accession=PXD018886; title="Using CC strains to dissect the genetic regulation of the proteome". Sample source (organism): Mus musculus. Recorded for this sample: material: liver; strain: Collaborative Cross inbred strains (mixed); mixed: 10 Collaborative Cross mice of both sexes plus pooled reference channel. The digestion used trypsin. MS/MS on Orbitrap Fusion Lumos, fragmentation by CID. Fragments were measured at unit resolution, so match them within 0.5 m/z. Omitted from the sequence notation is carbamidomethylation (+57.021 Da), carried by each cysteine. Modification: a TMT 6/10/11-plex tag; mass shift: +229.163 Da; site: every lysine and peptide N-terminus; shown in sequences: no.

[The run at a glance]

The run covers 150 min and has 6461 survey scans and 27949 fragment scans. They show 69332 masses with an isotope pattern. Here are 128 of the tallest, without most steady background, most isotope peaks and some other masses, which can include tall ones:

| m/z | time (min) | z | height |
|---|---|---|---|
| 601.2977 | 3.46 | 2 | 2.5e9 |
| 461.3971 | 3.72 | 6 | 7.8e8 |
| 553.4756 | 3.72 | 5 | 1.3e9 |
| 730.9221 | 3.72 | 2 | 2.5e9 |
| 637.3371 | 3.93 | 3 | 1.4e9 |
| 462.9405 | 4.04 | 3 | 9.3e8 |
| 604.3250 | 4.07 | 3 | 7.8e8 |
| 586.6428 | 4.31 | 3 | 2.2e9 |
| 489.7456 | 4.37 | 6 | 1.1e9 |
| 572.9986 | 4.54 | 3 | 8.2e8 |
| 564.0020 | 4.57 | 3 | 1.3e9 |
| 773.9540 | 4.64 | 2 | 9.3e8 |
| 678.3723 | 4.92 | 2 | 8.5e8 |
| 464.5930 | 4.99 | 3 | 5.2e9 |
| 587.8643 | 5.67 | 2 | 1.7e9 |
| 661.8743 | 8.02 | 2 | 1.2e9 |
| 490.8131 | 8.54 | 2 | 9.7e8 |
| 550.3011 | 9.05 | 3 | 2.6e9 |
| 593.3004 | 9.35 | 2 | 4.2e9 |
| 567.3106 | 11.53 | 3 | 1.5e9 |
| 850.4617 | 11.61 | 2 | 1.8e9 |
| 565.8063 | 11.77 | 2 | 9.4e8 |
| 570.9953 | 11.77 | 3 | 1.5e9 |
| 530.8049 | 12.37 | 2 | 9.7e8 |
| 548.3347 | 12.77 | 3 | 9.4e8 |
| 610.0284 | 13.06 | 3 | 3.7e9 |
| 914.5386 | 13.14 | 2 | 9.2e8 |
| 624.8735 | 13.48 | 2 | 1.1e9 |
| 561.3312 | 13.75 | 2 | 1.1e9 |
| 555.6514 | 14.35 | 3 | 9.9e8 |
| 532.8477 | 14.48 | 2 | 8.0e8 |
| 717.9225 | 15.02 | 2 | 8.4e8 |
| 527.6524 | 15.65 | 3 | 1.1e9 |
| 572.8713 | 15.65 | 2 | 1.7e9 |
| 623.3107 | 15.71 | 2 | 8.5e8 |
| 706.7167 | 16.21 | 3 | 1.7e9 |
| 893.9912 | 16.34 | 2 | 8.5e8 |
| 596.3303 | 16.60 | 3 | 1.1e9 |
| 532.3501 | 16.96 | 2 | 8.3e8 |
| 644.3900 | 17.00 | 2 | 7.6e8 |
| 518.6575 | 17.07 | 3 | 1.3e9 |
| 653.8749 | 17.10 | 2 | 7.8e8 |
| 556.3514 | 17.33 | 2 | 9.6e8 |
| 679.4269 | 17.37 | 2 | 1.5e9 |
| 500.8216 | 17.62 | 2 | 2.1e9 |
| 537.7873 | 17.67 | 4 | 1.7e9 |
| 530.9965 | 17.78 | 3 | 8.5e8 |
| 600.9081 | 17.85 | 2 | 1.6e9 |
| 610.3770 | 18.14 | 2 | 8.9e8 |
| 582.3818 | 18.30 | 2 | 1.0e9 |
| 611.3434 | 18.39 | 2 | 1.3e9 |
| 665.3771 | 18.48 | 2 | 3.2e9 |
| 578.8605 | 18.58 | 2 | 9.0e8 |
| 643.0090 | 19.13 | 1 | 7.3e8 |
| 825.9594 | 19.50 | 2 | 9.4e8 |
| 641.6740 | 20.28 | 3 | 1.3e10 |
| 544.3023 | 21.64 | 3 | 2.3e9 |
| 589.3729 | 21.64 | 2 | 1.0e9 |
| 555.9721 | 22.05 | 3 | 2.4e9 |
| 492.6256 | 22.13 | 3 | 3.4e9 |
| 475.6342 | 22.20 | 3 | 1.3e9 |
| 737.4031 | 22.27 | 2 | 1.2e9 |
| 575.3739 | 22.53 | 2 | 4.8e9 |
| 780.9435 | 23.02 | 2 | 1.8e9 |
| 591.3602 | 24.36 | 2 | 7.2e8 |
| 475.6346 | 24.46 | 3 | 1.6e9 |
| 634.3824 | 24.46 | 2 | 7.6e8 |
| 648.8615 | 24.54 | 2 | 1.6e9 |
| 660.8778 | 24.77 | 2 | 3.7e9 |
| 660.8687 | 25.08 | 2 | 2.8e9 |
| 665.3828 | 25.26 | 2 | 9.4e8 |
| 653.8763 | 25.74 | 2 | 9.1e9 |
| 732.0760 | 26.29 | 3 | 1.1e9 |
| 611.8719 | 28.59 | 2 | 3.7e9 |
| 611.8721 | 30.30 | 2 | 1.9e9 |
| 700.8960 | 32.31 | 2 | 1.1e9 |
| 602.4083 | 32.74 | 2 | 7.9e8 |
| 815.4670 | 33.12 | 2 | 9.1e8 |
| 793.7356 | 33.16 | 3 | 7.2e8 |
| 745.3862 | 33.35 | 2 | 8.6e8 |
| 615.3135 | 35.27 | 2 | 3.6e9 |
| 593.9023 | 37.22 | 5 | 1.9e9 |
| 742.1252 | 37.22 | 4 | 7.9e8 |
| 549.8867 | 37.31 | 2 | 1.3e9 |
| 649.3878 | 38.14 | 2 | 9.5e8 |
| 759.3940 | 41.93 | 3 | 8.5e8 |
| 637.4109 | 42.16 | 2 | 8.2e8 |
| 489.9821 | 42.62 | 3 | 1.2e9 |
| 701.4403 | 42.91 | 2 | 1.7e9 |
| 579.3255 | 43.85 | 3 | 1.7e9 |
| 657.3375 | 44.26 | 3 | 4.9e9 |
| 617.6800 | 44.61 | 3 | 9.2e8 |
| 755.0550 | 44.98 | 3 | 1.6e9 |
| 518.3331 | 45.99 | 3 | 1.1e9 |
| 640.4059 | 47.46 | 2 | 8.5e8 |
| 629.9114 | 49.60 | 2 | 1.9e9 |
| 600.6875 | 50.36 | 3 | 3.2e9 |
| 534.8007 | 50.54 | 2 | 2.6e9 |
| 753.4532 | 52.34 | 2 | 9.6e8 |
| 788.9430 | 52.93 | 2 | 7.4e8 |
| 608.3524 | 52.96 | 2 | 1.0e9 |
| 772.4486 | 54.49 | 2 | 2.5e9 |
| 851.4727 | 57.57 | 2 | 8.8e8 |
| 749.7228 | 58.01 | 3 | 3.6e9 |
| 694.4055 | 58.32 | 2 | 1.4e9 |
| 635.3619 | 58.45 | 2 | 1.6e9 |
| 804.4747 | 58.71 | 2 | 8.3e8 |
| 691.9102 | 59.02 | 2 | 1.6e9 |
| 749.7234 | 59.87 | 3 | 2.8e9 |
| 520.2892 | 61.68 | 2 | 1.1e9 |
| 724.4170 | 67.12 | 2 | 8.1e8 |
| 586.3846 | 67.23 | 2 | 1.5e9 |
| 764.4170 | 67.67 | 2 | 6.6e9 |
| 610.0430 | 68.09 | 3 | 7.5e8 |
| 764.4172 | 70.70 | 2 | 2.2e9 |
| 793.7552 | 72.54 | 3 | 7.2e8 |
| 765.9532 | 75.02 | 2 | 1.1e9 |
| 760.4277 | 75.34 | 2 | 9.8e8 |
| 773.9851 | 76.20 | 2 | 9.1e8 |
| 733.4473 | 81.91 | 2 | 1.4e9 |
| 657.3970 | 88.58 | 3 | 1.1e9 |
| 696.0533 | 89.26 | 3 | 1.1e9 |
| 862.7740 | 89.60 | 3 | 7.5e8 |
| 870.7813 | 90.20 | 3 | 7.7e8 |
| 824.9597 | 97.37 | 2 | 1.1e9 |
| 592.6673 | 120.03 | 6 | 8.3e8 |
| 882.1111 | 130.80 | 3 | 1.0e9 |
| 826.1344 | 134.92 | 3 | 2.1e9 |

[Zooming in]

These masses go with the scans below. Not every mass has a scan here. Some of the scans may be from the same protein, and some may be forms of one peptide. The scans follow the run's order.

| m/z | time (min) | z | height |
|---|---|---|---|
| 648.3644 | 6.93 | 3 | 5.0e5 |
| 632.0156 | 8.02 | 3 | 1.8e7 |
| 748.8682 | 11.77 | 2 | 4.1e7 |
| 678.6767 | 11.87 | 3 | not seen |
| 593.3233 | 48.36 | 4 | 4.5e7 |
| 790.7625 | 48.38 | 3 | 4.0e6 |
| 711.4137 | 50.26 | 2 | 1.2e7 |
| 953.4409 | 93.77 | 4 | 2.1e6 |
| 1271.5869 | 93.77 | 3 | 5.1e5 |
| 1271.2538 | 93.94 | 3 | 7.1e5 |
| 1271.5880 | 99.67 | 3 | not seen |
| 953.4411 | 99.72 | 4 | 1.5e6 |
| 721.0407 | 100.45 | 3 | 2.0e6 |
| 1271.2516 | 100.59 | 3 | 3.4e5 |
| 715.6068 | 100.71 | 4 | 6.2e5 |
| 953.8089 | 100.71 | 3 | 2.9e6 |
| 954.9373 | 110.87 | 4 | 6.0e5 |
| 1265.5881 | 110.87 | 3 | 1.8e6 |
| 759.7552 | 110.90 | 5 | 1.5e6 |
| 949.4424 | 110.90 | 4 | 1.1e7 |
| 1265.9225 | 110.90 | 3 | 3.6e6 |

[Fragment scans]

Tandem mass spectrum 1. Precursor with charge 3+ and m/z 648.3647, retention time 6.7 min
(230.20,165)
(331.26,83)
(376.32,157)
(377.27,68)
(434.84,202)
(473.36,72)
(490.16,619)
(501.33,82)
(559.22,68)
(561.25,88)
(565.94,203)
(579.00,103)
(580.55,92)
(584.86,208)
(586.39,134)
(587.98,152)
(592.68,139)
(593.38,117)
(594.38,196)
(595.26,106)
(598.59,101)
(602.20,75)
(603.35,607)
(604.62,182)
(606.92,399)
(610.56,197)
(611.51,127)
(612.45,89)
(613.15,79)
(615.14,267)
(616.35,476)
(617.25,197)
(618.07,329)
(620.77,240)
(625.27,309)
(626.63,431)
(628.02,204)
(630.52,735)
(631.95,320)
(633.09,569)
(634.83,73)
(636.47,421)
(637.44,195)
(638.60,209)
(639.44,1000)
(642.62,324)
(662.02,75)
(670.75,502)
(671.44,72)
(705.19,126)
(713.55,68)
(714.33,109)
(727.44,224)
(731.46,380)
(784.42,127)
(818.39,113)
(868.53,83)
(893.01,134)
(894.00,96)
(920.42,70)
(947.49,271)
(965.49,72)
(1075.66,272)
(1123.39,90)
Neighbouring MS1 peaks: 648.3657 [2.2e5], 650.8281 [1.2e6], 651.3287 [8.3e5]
Matched peaks:
- y1, 376.32
- y2, 490.16
- y3, 603.35
- y4, 731.46
- y5, 868.53
- y5++, 434.84
- b1, 331.26
- b5, 818.39
- b6, 947.49
- b7, 1075.66
- b8++, 606.92
- b9++, 670.75
- b10++, 727.44
- b11++, 784.42
- y2-NH3, 473.36
- y3-NH3, 586.39
- y4-H2O, 713.55
- b9-H2O++, 662.02
- parent-H2O+++, 642.62
Shortlist:
* TTLCIEQHQLNK [0.99]
From: Calcium uniporter protein, mitochondrial (Mcu, Q3UMR5)

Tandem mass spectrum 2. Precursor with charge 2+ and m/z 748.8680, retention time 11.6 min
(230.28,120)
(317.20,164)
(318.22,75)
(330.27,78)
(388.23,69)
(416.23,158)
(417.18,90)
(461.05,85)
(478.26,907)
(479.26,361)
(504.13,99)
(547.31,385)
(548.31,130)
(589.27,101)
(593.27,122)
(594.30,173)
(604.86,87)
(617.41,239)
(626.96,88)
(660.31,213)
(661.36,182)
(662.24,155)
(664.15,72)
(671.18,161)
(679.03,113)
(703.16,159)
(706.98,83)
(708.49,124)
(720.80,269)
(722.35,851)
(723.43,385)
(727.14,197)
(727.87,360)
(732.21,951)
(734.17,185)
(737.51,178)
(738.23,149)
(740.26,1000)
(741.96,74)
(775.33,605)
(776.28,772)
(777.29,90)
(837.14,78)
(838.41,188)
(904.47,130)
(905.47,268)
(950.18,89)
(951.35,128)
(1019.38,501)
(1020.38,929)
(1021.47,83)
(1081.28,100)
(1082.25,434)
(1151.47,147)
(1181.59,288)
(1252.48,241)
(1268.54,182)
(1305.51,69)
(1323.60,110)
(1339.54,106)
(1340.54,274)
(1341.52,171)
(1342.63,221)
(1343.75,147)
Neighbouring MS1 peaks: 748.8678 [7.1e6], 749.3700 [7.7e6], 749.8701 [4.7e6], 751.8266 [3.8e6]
Matched peaks:
- y4, 478.26
- y5, 593.27
- y6, 722.35
- y7, 837.14
- y8, 950.18
- y9, 1081.28
- b1, 317.20
- b2, 416.23
- b3, 547.31
- b4, 660.31
- b5, 775.33
- b6, 904.47
- b7, 1019.38
- y3-NH3, 330.27
- b10-NH3, 1305.51
- a2, 388.23
- parent-H2O++, 740.26
- y4 M+1, 479.26
- b3 M+1, 548.31
- y6 M+1, 723.43
Shortlist:
* SVMIDEDMTAR [0.99]
From: Scaffold protein ILK (Ilk, O55222)

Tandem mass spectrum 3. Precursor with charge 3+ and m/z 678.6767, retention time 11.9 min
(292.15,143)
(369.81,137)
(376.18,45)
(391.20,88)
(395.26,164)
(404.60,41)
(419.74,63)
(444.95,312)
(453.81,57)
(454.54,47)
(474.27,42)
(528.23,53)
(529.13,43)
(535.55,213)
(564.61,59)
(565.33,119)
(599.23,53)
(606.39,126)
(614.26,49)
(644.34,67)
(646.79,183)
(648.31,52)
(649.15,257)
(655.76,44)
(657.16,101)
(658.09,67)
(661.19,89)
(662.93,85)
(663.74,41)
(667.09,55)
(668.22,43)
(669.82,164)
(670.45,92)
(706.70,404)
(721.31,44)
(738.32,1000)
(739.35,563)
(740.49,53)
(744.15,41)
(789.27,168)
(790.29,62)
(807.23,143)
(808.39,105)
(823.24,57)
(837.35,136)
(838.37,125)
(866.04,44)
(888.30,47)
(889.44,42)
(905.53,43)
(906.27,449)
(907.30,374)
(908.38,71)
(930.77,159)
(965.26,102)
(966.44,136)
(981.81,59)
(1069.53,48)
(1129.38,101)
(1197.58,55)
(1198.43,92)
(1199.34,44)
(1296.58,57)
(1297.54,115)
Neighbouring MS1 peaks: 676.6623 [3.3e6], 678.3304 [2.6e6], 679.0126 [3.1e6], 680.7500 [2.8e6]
Matched peaks:
- y3, 391.20
- y4, 528.23
- y6, 738.32
- y6++, 369.81
- y7, 837.35
- y8, 965.26
- y9++, 564.61
- y10++, 614.26
- b5, 807.23
- b6, 906.27
- b7, 1069.53
- b7++, 535.55
- b8, 1197.58
- b8++, 599.23
- b9, 1296.58
- b9++, 649.15
- b13++, 866.04
- b14++, 930.77
- y11-H2O++, 655.76
- b5-H2O, 789.27
- b6-H2O, 888.30
- y6 M+1, 739.35
- b5-H2O M+1, 790.29
Shortlist:
* DETMTVYQVPIHSER [0.99]
From: Zinc phosphodiesterase ELAC protein 2 (Elac2, Q80Y81)

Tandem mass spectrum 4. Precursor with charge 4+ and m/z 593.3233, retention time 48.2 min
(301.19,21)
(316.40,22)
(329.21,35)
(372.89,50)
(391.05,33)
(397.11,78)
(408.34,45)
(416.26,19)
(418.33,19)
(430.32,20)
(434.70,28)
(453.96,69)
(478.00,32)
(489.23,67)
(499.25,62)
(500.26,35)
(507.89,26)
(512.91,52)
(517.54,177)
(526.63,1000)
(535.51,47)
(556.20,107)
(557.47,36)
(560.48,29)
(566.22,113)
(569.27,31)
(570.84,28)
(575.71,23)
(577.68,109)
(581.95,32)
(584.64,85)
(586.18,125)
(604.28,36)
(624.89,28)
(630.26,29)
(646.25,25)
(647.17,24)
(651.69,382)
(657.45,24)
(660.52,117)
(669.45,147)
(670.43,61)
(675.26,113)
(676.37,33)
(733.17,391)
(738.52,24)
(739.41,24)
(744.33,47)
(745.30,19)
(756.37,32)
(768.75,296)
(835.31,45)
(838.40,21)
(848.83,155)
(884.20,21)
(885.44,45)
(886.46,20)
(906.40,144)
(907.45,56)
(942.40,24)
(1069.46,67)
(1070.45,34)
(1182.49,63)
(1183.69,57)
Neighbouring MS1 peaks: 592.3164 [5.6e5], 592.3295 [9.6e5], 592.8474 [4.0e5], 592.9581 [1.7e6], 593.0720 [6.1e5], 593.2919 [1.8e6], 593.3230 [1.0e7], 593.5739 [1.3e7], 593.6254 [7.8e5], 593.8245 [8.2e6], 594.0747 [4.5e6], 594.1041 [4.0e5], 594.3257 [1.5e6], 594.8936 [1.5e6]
Matched peaks:
- y4, 499.25
- y9++, 526.63
- y11++, 651.69
- y12++, 733.17
- y13++, 768.75
- y14++, 848.83
- y14+++, 566.22
- b1, 416.26
- b3, 604.28
- b4, 675.26
- b5, 835.31
- b6, 906.40
- b7, 1069.46
- b8, 1182.49
- b9++, 660.52
- y9-H2O++, 517.54
- b4 M+1, 676.37
- b6 M+1, 907.45
- b7 M+1, 1070.45
Shortlist:
* WSTACAYLHPVLSRPNLR [0.99]
From: Choline dehydrogenase, mitochondrial (Chdh, Q8BJ64)

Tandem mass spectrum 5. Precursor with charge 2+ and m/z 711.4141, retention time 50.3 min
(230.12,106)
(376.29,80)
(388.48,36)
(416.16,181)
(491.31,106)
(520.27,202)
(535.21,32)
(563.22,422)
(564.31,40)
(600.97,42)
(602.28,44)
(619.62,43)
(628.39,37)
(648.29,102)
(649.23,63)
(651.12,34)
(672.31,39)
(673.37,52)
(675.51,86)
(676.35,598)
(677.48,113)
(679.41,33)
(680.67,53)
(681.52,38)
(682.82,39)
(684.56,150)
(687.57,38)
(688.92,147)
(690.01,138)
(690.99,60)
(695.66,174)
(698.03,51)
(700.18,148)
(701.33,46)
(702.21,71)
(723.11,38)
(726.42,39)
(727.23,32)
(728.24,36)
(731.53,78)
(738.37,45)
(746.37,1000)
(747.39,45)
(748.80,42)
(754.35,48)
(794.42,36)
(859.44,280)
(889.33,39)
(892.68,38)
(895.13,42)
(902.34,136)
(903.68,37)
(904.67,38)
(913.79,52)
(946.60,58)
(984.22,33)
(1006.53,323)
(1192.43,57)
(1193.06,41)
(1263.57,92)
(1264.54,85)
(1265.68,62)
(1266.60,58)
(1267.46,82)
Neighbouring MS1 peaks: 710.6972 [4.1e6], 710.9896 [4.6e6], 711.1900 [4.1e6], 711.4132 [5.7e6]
Matched peaks:
- y1, 376.29
- y3, 520.27
- y5, 746.37
- y6, 859.44
- y7, 1006.53
- b1, 416.16
- b2, 563.22
- b3, 676.35
- b5, 902.34
- a2, 535.21
- a3, 648.29
- b2 M+1, 564.31
- b3 M+1, 677.48
- y5 M+1, 747.39
Shortlist:
* WFLPEGSK [0.99]
From: Nicotinate-nucleotide pyrophosphorylase [carboxylating] (Qprt, Q91X91)

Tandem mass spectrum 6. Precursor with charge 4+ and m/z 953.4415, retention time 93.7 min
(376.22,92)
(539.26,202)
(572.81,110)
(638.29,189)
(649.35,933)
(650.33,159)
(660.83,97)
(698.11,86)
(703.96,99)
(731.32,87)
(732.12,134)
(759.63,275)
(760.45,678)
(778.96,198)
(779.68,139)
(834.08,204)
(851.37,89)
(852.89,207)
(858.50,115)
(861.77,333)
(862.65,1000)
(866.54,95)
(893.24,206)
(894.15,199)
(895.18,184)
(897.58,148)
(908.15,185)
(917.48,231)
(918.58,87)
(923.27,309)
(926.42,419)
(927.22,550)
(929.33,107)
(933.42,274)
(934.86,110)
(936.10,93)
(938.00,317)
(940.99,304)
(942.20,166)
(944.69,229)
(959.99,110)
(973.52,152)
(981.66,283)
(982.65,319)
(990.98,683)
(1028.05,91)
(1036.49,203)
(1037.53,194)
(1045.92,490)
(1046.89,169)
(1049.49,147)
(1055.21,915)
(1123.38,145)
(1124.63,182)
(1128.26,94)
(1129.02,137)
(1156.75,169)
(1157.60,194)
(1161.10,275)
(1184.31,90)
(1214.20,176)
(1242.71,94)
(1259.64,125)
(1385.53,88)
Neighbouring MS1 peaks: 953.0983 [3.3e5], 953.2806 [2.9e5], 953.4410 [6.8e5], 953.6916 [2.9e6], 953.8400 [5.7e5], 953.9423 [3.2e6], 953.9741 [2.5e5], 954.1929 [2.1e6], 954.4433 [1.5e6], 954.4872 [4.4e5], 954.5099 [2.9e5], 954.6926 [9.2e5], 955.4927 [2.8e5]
Matched peaks:
- y1, 376.22
- y8++, 572.81
- y9++, 638.29
- y10++, 731.32
- y14++, 926.42
- y15+++, 660.83
- y18++, 1156.75
- y20+++, 858.50
- b4, 649.35
- b8, 1123.38
- b10, 1385.53
- b20-H2O++, 1259.64
- y17++ or y27+++, 1128.26
- b4 M+1, 650.33
Shortlist:
* QAGYPFTEDM(ox)NGFQQEGFGWMDMTVHQGK [0.99]
From: Choline dehydrogenase, mitochondrial (Chdh, Q8BJ64)

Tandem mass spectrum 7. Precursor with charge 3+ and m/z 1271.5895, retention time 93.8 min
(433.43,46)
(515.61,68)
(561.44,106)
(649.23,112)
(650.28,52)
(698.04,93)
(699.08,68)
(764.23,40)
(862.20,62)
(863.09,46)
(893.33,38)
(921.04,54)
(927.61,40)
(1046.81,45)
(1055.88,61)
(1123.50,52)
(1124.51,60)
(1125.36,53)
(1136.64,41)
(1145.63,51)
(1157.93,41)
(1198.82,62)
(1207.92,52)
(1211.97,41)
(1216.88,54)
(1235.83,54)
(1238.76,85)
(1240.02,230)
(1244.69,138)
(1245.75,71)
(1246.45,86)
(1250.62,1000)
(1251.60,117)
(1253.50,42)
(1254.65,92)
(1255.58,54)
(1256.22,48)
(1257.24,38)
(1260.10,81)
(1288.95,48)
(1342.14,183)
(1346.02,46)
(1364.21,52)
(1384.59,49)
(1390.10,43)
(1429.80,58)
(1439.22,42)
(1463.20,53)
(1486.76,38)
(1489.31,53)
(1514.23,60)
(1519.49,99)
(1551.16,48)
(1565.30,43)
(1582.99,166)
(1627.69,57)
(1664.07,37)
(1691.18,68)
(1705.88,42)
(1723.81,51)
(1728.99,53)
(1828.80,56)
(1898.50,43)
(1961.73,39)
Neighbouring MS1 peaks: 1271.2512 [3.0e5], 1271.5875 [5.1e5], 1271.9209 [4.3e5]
Matched peaks:
- y2, 433.43
- y3, 561.44
- b4, 649.23
- b6, 893.33
- b8, 1123.50
- b9, 1238.76
- y13-NH3, 1705.88
- b4 M+1, 650.28
Shortlist:
* QAGYPFTEDM(ox)NGFQQEGFGWMDMTVHQGK at M+2 [0.40]
* QAGYPFTEDMNGFQQEGFGWM(ox)DMTVHQGK at M+2 [0.25]
* QAGYPFTEDMNGFQQEGFGWMDM(ox)TVHQGK at M+2 [0.25]
* another sequence or form [0.10]
These differ only in where the modification sits.
From: Choline dehydrogenase, mitochondrial (Chdh, Q8BJ64)

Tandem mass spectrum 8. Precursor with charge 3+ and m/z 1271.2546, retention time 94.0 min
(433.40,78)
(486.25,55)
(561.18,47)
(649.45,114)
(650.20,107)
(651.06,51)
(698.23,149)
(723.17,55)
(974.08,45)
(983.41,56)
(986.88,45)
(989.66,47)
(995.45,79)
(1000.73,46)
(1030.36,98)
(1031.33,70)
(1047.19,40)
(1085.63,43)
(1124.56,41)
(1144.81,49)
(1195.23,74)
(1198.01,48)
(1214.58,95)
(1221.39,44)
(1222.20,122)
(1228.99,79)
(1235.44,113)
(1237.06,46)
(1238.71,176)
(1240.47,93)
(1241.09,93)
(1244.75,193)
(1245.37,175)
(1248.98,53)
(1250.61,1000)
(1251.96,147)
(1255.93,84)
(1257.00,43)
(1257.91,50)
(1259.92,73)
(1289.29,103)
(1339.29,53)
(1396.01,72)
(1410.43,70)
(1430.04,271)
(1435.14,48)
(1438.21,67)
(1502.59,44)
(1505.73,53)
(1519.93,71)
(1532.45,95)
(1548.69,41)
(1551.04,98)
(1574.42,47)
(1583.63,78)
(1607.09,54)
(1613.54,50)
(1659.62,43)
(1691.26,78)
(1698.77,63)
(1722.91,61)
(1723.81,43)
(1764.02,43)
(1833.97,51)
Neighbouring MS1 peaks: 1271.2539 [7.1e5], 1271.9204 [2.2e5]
Matched peaks:
- y2, 433.40
- y8, 1144.81
- y13, 1722.91
- b3, 486.25
- b4, 649.45
- b9, 1238.71
- y14-H2O, 1833.97
- y13 M+1, 1723.81
Shortlist:
* QAGYPFTEDM(ox)NGFQQEGFGWMDMTVHQGK at M+1 [0.45]
* QAGYPFTEDMNGFQQEGFGWM(ox)DMTVHQGK at M+1 [0.30]
* QAGYPFTEDMNGFQQEGFGWMDM(ox)TVHQGK at M+1 [0.15]
These differ only in where the modification sits.
From: Choline dehydrogenase, mitochondrial (Chdh, Q8BJ64)

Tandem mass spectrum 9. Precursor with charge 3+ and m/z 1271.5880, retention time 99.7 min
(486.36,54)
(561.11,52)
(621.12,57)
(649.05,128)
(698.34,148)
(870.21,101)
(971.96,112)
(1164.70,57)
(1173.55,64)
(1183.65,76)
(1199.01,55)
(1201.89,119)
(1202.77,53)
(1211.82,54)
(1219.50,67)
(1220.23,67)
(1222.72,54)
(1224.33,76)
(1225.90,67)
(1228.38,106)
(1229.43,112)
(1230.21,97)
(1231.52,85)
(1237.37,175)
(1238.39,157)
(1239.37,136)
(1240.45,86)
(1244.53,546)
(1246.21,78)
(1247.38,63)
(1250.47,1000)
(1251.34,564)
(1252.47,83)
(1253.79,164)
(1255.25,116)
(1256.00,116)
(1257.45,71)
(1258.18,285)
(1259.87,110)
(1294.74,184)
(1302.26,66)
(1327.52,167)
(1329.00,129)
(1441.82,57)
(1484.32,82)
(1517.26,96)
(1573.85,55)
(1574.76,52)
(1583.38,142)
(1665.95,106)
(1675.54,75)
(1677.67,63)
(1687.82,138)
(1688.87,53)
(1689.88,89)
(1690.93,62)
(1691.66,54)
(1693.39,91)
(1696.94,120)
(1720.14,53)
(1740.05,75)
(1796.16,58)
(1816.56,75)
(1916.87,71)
Matched peaks:
- y3, 561.11
- y4, 698.34
- y13++, 870.21
- y18++, 1164.70
- y27++, 1691.66
- b3, 486.36
- b4, 649.05
- b13, 1687.82
- b27++, 1689.88
- b13 M+1, 1688.87
Shortlist:
* QAGYPFTEDMNGFQQEGFGWMDM(ox)TVHQGK at M+2 [0.50]
* QAGYPFTEDMNGFQQEGFGWM(ox)DMTVHQGK at M+2 [0.35]
* another sequence or form [0.15]
These differ only in where the modification sits.
From: Choline dehydrogenase, mitochondrial (Chdh, Q8BJ64)

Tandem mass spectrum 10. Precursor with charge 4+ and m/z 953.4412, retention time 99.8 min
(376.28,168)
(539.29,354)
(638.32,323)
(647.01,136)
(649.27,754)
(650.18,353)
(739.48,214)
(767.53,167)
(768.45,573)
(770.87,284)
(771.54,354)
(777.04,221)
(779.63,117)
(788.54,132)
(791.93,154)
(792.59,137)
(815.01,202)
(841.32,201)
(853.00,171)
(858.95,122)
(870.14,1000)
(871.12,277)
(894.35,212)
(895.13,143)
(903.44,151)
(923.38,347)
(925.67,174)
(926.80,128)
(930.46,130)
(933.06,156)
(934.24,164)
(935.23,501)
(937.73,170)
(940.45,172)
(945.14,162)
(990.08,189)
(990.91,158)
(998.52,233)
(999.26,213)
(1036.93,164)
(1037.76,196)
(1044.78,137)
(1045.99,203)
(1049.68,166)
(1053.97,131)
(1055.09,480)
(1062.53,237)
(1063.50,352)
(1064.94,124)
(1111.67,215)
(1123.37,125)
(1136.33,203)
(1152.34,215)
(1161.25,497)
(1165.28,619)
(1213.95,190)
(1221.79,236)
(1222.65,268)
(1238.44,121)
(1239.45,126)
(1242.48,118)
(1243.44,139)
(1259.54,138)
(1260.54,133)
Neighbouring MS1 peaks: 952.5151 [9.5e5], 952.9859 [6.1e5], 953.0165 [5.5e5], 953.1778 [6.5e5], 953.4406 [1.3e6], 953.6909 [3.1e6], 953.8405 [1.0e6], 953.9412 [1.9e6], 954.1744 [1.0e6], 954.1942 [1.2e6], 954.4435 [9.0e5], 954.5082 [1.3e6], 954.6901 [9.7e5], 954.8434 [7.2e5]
Same precursor as scan 6, but 6 min later. A modification may sit on another residue here, which would move the fragments between the two sites. Recurring here: that scan's b4, b8 and y1.
Matched peaks:
- y1, 376.28
- y10++, 739.48
- y13++, 870.14
- y15++, 998.52
- y16++, 1062.53
- y17++, 1136.33
- y18+++, 777.04
- y19++, 1221.79
- y19+++, 815.01
- y25+++, 1055.09
- b4, 649.27
- b8, 1123.37
- b9, 1238.44
- b16++, 1036.93
- b4 M+1, 650.18
Shortlist:
* QAGYPFTEDMNGFQQEGFGWMDM(ox)TVHQGK [0.65]
* QAGYPFTEDMNGFQQEGFGWM(ox)DMTVHQGK [0.35]
These differ only in where the modification sits.
From: Choline dehydrogenase, mitochondrial (Chdh, Q8BJ64)

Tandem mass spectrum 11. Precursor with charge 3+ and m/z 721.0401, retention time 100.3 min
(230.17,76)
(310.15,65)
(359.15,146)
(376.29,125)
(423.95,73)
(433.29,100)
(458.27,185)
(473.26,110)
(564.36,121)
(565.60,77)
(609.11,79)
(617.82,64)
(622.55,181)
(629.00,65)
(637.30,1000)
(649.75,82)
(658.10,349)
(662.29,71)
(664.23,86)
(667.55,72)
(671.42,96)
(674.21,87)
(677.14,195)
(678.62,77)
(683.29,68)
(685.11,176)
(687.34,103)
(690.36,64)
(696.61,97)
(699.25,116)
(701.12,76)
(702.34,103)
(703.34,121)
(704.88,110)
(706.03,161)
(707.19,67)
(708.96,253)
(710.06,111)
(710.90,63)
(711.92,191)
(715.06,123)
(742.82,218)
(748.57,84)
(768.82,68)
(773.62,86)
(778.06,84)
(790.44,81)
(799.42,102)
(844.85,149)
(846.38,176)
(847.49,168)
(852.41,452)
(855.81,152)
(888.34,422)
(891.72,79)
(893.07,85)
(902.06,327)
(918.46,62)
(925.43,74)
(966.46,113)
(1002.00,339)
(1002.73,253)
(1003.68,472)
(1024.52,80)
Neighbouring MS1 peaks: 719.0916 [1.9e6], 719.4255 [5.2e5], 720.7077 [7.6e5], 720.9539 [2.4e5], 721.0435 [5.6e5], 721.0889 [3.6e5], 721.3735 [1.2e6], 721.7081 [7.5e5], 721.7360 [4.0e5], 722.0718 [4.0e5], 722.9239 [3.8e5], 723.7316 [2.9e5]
Matched peaks:
- y1, 376.29
- y3, 564.36
- y9++, 637.30
- y13++, 852.41
- y14++, 902.06
- b1, 359.15
- b2, 458.27
- b4, 702.34
- b5, 773.62
- b6, 888.34
- b10++, 667.55
- b11++, 742.82
- b12++, 799.42
- b12-H2O++, 790.44
- parent-H2O+++, 715.06
Shortlist:
* EVPFADLSNMEIGMK + a sodium ion in place of a proton (+21.982 Da) (site open) [0.90]
From: Scaffold protein ILK (Ilk, O55222)

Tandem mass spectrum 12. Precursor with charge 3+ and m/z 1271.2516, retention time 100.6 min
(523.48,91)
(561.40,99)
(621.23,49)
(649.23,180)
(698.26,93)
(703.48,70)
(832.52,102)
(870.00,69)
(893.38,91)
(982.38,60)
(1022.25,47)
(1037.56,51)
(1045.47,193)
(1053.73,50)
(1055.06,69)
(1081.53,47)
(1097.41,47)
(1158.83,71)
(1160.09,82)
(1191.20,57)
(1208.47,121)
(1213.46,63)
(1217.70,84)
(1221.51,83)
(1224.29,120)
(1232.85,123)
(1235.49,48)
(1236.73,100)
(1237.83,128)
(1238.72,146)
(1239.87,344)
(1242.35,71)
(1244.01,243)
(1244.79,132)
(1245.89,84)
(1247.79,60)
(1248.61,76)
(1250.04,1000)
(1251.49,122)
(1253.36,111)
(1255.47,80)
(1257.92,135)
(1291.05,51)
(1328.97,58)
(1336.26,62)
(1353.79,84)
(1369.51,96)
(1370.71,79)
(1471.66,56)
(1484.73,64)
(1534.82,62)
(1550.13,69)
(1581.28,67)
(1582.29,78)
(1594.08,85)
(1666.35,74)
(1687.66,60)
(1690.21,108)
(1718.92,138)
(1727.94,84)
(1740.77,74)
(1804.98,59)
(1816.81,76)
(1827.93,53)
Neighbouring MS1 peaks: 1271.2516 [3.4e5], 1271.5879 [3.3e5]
Matched peaks:
- y3, 561.40
- y4, 698.26
- y7, 1045.47
- y7++, 523.48
- y13++, 870.00
- y25++, 1582.29
- y25+++, 1055.06
- y28++, 1727.94
- b4, 649.23
- b6, 893.38
- b10, 1369.51
- b14, 1816.81
- b16++, 1037.56
- b27++, 1690.21
- b9-NH3, 1221.51
- b19-H2O++, 1158.83
- a4, 621.23
- b28++ or y28-H2O++, 1718.92
Shortlist:
* QAGYPFTEDMN(deam)GFQQEGFGWMDM(ox)TVHQGK [0.50]
* QAGYPFTEDMNGFQQEGFGWMDM(ox)TVHQGK at M+1 [0.40]
* QAGYPFTEDMNGFQ(deam)QEGFGWMDM(ox)TVHQGK [0.05]
From: Choline dehydrogenase, mitochondrial (Chdh, Q8BJ64)

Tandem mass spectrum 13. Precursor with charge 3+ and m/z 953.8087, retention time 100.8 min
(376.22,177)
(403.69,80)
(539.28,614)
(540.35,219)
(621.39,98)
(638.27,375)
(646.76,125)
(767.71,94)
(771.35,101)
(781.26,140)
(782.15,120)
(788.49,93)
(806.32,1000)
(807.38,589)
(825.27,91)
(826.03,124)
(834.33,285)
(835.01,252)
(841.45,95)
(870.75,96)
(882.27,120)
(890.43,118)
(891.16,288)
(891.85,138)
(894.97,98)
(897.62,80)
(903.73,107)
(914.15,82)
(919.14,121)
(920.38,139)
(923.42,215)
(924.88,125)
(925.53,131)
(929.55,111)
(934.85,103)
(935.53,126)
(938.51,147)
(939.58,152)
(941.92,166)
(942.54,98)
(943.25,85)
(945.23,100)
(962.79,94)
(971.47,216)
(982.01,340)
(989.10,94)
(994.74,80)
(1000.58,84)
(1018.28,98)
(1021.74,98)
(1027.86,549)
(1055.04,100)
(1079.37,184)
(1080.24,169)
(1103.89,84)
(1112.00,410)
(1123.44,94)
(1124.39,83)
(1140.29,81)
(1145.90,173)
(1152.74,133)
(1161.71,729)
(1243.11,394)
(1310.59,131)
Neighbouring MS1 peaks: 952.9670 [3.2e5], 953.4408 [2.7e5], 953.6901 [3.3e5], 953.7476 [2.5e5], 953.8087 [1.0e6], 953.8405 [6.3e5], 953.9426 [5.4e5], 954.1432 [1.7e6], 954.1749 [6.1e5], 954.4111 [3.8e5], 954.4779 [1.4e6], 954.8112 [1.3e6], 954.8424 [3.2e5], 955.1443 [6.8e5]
Matched peaks:
- y1, 376.22
- y2, 539.28
- y3, 638.27
- y5, 806.32
- y5++, 403.69
- y7, 1079.37
- b4, 781.26
- b8, 1123.44
- b12++, 834.33
- b13++, 891.16
- b15++, 1027.86
- b17++, 1112.00
- b12-H2O++, 825.27
- y2 M+1, 540.35
- y5 M+1, 807.38
- b8 M+1, 1124.39
Shortlist:
* FDECPSGTWTQEICLPAVYK [0.90]
From: Hepatocyte growth factor receptor (Met, P16056)

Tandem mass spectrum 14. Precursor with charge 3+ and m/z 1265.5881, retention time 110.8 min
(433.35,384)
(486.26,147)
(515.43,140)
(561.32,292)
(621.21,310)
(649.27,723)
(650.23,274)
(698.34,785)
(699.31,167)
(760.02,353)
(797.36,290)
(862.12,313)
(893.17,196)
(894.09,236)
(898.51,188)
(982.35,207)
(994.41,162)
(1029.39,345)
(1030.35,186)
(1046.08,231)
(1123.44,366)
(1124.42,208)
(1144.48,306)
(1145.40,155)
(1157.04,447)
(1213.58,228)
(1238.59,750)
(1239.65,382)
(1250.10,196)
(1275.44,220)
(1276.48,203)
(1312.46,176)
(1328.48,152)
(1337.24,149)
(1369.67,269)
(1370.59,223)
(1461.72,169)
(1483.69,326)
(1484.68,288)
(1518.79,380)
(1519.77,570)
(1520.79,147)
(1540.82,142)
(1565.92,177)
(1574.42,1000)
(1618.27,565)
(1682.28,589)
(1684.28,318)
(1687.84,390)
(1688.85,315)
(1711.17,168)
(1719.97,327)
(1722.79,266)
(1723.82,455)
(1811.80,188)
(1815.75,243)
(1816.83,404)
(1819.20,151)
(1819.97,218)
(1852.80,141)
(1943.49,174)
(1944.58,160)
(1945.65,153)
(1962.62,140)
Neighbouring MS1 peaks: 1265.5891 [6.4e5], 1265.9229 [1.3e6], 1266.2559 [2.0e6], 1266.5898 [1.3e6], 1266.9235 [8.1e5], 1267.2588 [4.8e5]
Against scan 6, this peptide measures about 15.99 Da lighter. Recurring here: that scan's b4, b8 and y18++. Shifted by that mass: scan 6's b10 to 1369.67.
Matched peaks:
- y2, 433.35
- y3, 561.32
- y4, 698.34
- y5, 797.36
- y6, 898.51
- y7, 1029.39
- y7++, 515.43
- y8, 1144.48
- y9, 1275.44
- y10, 1461.72
- y11, 1518.79
- y11++, 760.02
- y13, 1722.79
- y13++, 862.12
- y18++, 1157.04
- y19++, 1213.58
- b3, 486.26
- b4, 649.27
- b7, 994.41
- b8, 1123.44
- b9, 1238.59
- b10, 1369.67
- b11, 1483.69
- b13, 1687.84
- b14, 1815.75
- b4 M+1, 650.23
- y4 M+1, 699.31
- y7 M+1, 1030.35
- b8 M+1, 1124.42
- y8 M+1, 1145.40
- b9 M+1, 1239.65
- y9 M+1, 1276.48
- b10 M+1, 1370.59
- b11 M+1, 1484.68
- b13 M+1, 1688.85
Shortlist:
* QAGYPFTEDMNGFQQEGFGWMDMTVHQGK [0.99]
From: Choline dehydrogenase, mitochondrial (Chdh, Q8BJ64)

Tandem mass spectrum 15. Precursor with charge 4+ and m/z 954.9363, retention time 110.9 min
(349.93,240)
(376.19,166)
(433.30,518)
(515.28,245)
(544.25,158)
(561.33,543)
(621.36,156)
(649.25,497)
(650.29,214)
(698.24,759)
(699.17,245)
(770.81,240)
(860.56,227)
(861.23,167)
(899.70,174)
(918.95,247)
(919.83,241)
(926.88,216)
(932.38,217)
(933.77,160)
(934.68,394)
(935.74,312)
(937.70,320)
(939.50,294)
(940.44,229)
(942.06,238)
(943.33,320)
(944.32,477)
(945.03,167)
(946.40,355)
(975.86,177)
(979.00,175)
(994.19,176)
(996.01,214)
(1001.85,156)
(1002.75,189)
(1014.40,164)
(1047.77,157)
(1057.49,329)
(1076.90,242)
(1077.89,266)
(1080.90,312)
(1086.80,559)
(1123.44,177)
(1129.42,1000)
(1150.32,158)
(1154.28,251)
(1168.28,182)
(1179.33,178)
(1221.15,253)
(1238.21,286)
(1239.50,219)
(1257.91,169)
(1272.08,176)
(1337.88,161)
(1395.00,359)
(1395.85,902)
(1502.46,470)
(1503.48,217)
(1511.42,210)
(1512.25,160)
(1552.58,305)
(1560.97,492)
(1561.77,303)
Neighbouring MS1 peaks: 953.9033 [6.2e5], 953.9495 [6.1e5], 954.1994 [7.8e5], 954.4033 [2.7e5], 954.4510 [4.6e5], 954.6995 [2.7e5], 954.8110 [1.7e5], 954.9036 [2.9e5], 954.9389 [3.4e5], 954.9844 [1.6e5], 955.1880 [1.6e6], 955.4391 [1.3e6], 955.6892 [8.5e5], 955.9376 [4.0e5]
Compared with scan 14, this peptide measures about 21.97 Da heavier. Shared peaks include that scan's b4, b8, y2, y3, y4 and y7++.
Matched peaks:
- y1, 376.19
- y2, 433.30
- y3, 561.33
- y4, 698.24
- y4++, 349.93
- y7++, 515.28
- y14++, 937.70
- y15++, 1001.85
- y20+++, 860.56
- b4, 649.25
- b8, 1123.44
- b22++, 1395.00
- y3-NH3, 544.25
- a4, 621.36
- y11++ or b12++, 770.81
- b4 M+1, 650.29
- y4 M+1, 699.17
Shortlist:
* QAGYPFTEDMNGFQQEGFGWMDMTVHQGK with a sodium ion in place of a proton (+21.982 Da) (unlocalised) [0.90]
From: Choline dehydrogenase, mitochondrial (Chdh, Q8BJ64)

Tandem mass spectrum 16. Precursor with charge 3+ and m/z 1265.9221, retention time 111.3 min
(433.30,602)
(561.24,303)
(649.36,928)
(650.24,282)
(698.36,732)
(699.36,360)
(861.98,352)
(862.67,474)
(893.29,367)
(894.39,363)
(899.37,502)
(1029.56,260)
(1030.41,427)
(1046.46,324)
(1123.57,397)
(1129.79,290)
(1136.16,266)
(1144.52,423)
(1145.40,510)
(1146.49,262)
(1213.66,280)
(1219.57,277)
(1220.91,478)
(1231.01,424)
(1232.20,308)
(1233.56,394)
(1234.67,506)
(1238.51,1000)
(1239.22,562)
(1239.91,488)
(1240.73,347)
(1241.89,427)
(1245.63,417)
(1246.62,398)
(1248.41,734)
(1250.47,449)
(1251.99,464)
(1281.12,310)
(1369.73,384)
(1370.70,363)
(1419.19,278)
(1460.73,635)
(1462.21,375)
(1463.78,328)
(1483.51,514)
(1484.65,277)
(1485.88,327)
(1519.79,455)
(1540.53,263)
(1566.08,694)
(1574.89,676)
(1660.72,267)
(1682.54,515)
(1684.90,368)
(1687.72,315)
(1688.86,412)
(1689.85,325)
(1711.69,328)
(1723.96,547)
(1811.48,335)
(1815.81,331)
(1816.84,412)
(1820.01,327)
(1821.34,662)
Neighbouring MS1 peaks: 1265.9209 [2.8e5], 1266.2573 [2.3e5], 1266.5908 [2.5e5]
Matched peaks:
- y2, 433.30
- y3, 561.24
- y4, 698.36
- y7, 1029.56
- y8, 1144.52
- y13++, 861.98
- y19++, 1213.66
- b4, 649.36
- b8, 1123.57
- b9, 1238.51
- b10, 1369.73
- b13, 1687.72
- b14, 1815.81
- b14-H2O++, 899.37
- b18-H2O++, 1129.79
- b12 or b25-H2O++, 1540.53
- b4 M+1, 650.24
- y4 M+1, 699.36
- b10 M+1, 1370.70
- b14 M+1, 1816.84
Shortlist:
* QAGYPFTEDMNGFQQEGFGWMDMTVHQGK at M+1 [0.98]
From: Choline dehydrogenase, mitochondrial (Chdh, Q8BJ64)

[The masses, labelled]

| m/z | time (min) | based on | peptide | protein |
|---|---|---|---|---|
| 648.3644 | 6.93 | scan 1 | TTLCIEQHQLNK | Mcu |
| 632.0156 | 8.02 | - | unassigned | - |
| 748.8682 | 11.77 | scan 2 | SVMIDEDMTAR | Ilk |
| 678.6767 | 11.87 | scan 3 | DETMTVYQVPIHSER | Elac2 |
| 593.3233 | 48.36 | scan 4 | WSTACAYLHPVLSRPNLR | Chdh |
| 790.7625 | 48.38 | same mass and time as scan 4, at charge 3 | WSTACAYLHPVLSRPNLR | Chdh |
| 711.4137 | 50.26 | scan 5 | WFLPEGSK | Qprt |
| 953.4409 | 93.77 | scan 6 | QAGYPFTEDM(ox)NGFQQEGFGWMDMTVHQGK | Chdh |
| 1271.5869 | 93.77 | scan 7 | QAGYPFTEDM(ox)NGFQQEGFGWMDMTVHQGK at M+2 (site uncertain) | Chdh |
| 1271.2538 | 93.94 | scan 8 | QAGYPFTEDM(ox)NGFQQEGFGWMDMTVHQGK at M+1 (site uncertain) | Chdh |
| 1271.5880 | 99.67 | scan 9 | QAGYPFTEDMNGFQQEGFGWMDM(ox)TVHQGK at M+2 (site uncertain) | Chdh |
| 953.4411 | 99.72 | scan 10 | QAGYPFTEDMNGFQQEGFGWMDM(ox)TVHQGK (site uncertain) | Chdh |
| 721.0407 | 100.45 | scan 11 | EVPFADLSNMEIGMK plus a sodium ion in place of a proton (+21.982 Da), site not determined | Ilk |
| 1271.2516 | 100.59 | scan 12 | QAGYPFTEDMN(deam)GFQQEGFGWMDM(ox)TVHQGK (modification uncertain) | Chdh |
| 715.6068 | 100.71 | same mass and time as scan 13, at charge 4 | FDECPSGTWTQEICLPAVYK | Met |
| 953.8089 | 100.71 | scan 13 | FDECPSGTWTQEICLPAVYK | Met |
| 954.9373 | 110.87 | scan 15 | QAGYPFTEDMNGFQQEGFGWMDMTVHQGK and a sodium ion in place of a proton (+21.982 Da), position not fixed by the fragments | Chdh |
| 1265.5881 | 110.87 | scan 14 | QAGYPFTEDMNGFQQEGFGWMDMTVHQGK | Chdh |
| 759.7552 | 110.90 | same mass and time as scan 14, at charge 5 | QAGYPFTEDMNGFQQEGFGWMDMTVHQGK | Chdh |
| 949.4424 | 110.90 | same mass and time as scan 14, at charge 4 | QAGYPFTEDMNGFQQEGFGWMDMTVHQGK | Chdh |
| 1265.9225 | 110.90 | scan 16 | QAGYPFTEDMNGFQQEGFGWMDMTVHQGK at M+1 | Chdh |

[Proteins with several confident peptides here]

- Scans 2 and 11: 2 peptides of Scaffold protein ILK (Ilk, O55222). These scans cover residues 324-334 and 389-403 of its 452 residues.
- Scans 4, 6, 7, 8, 9, 10, 12, 14, 15 and 16: 2 peptides of Choline dehydrogenase, mitochondrial (Chdh, Q8BJ64). These scans cover residues 210-238 and 240-257 of its 596 residues.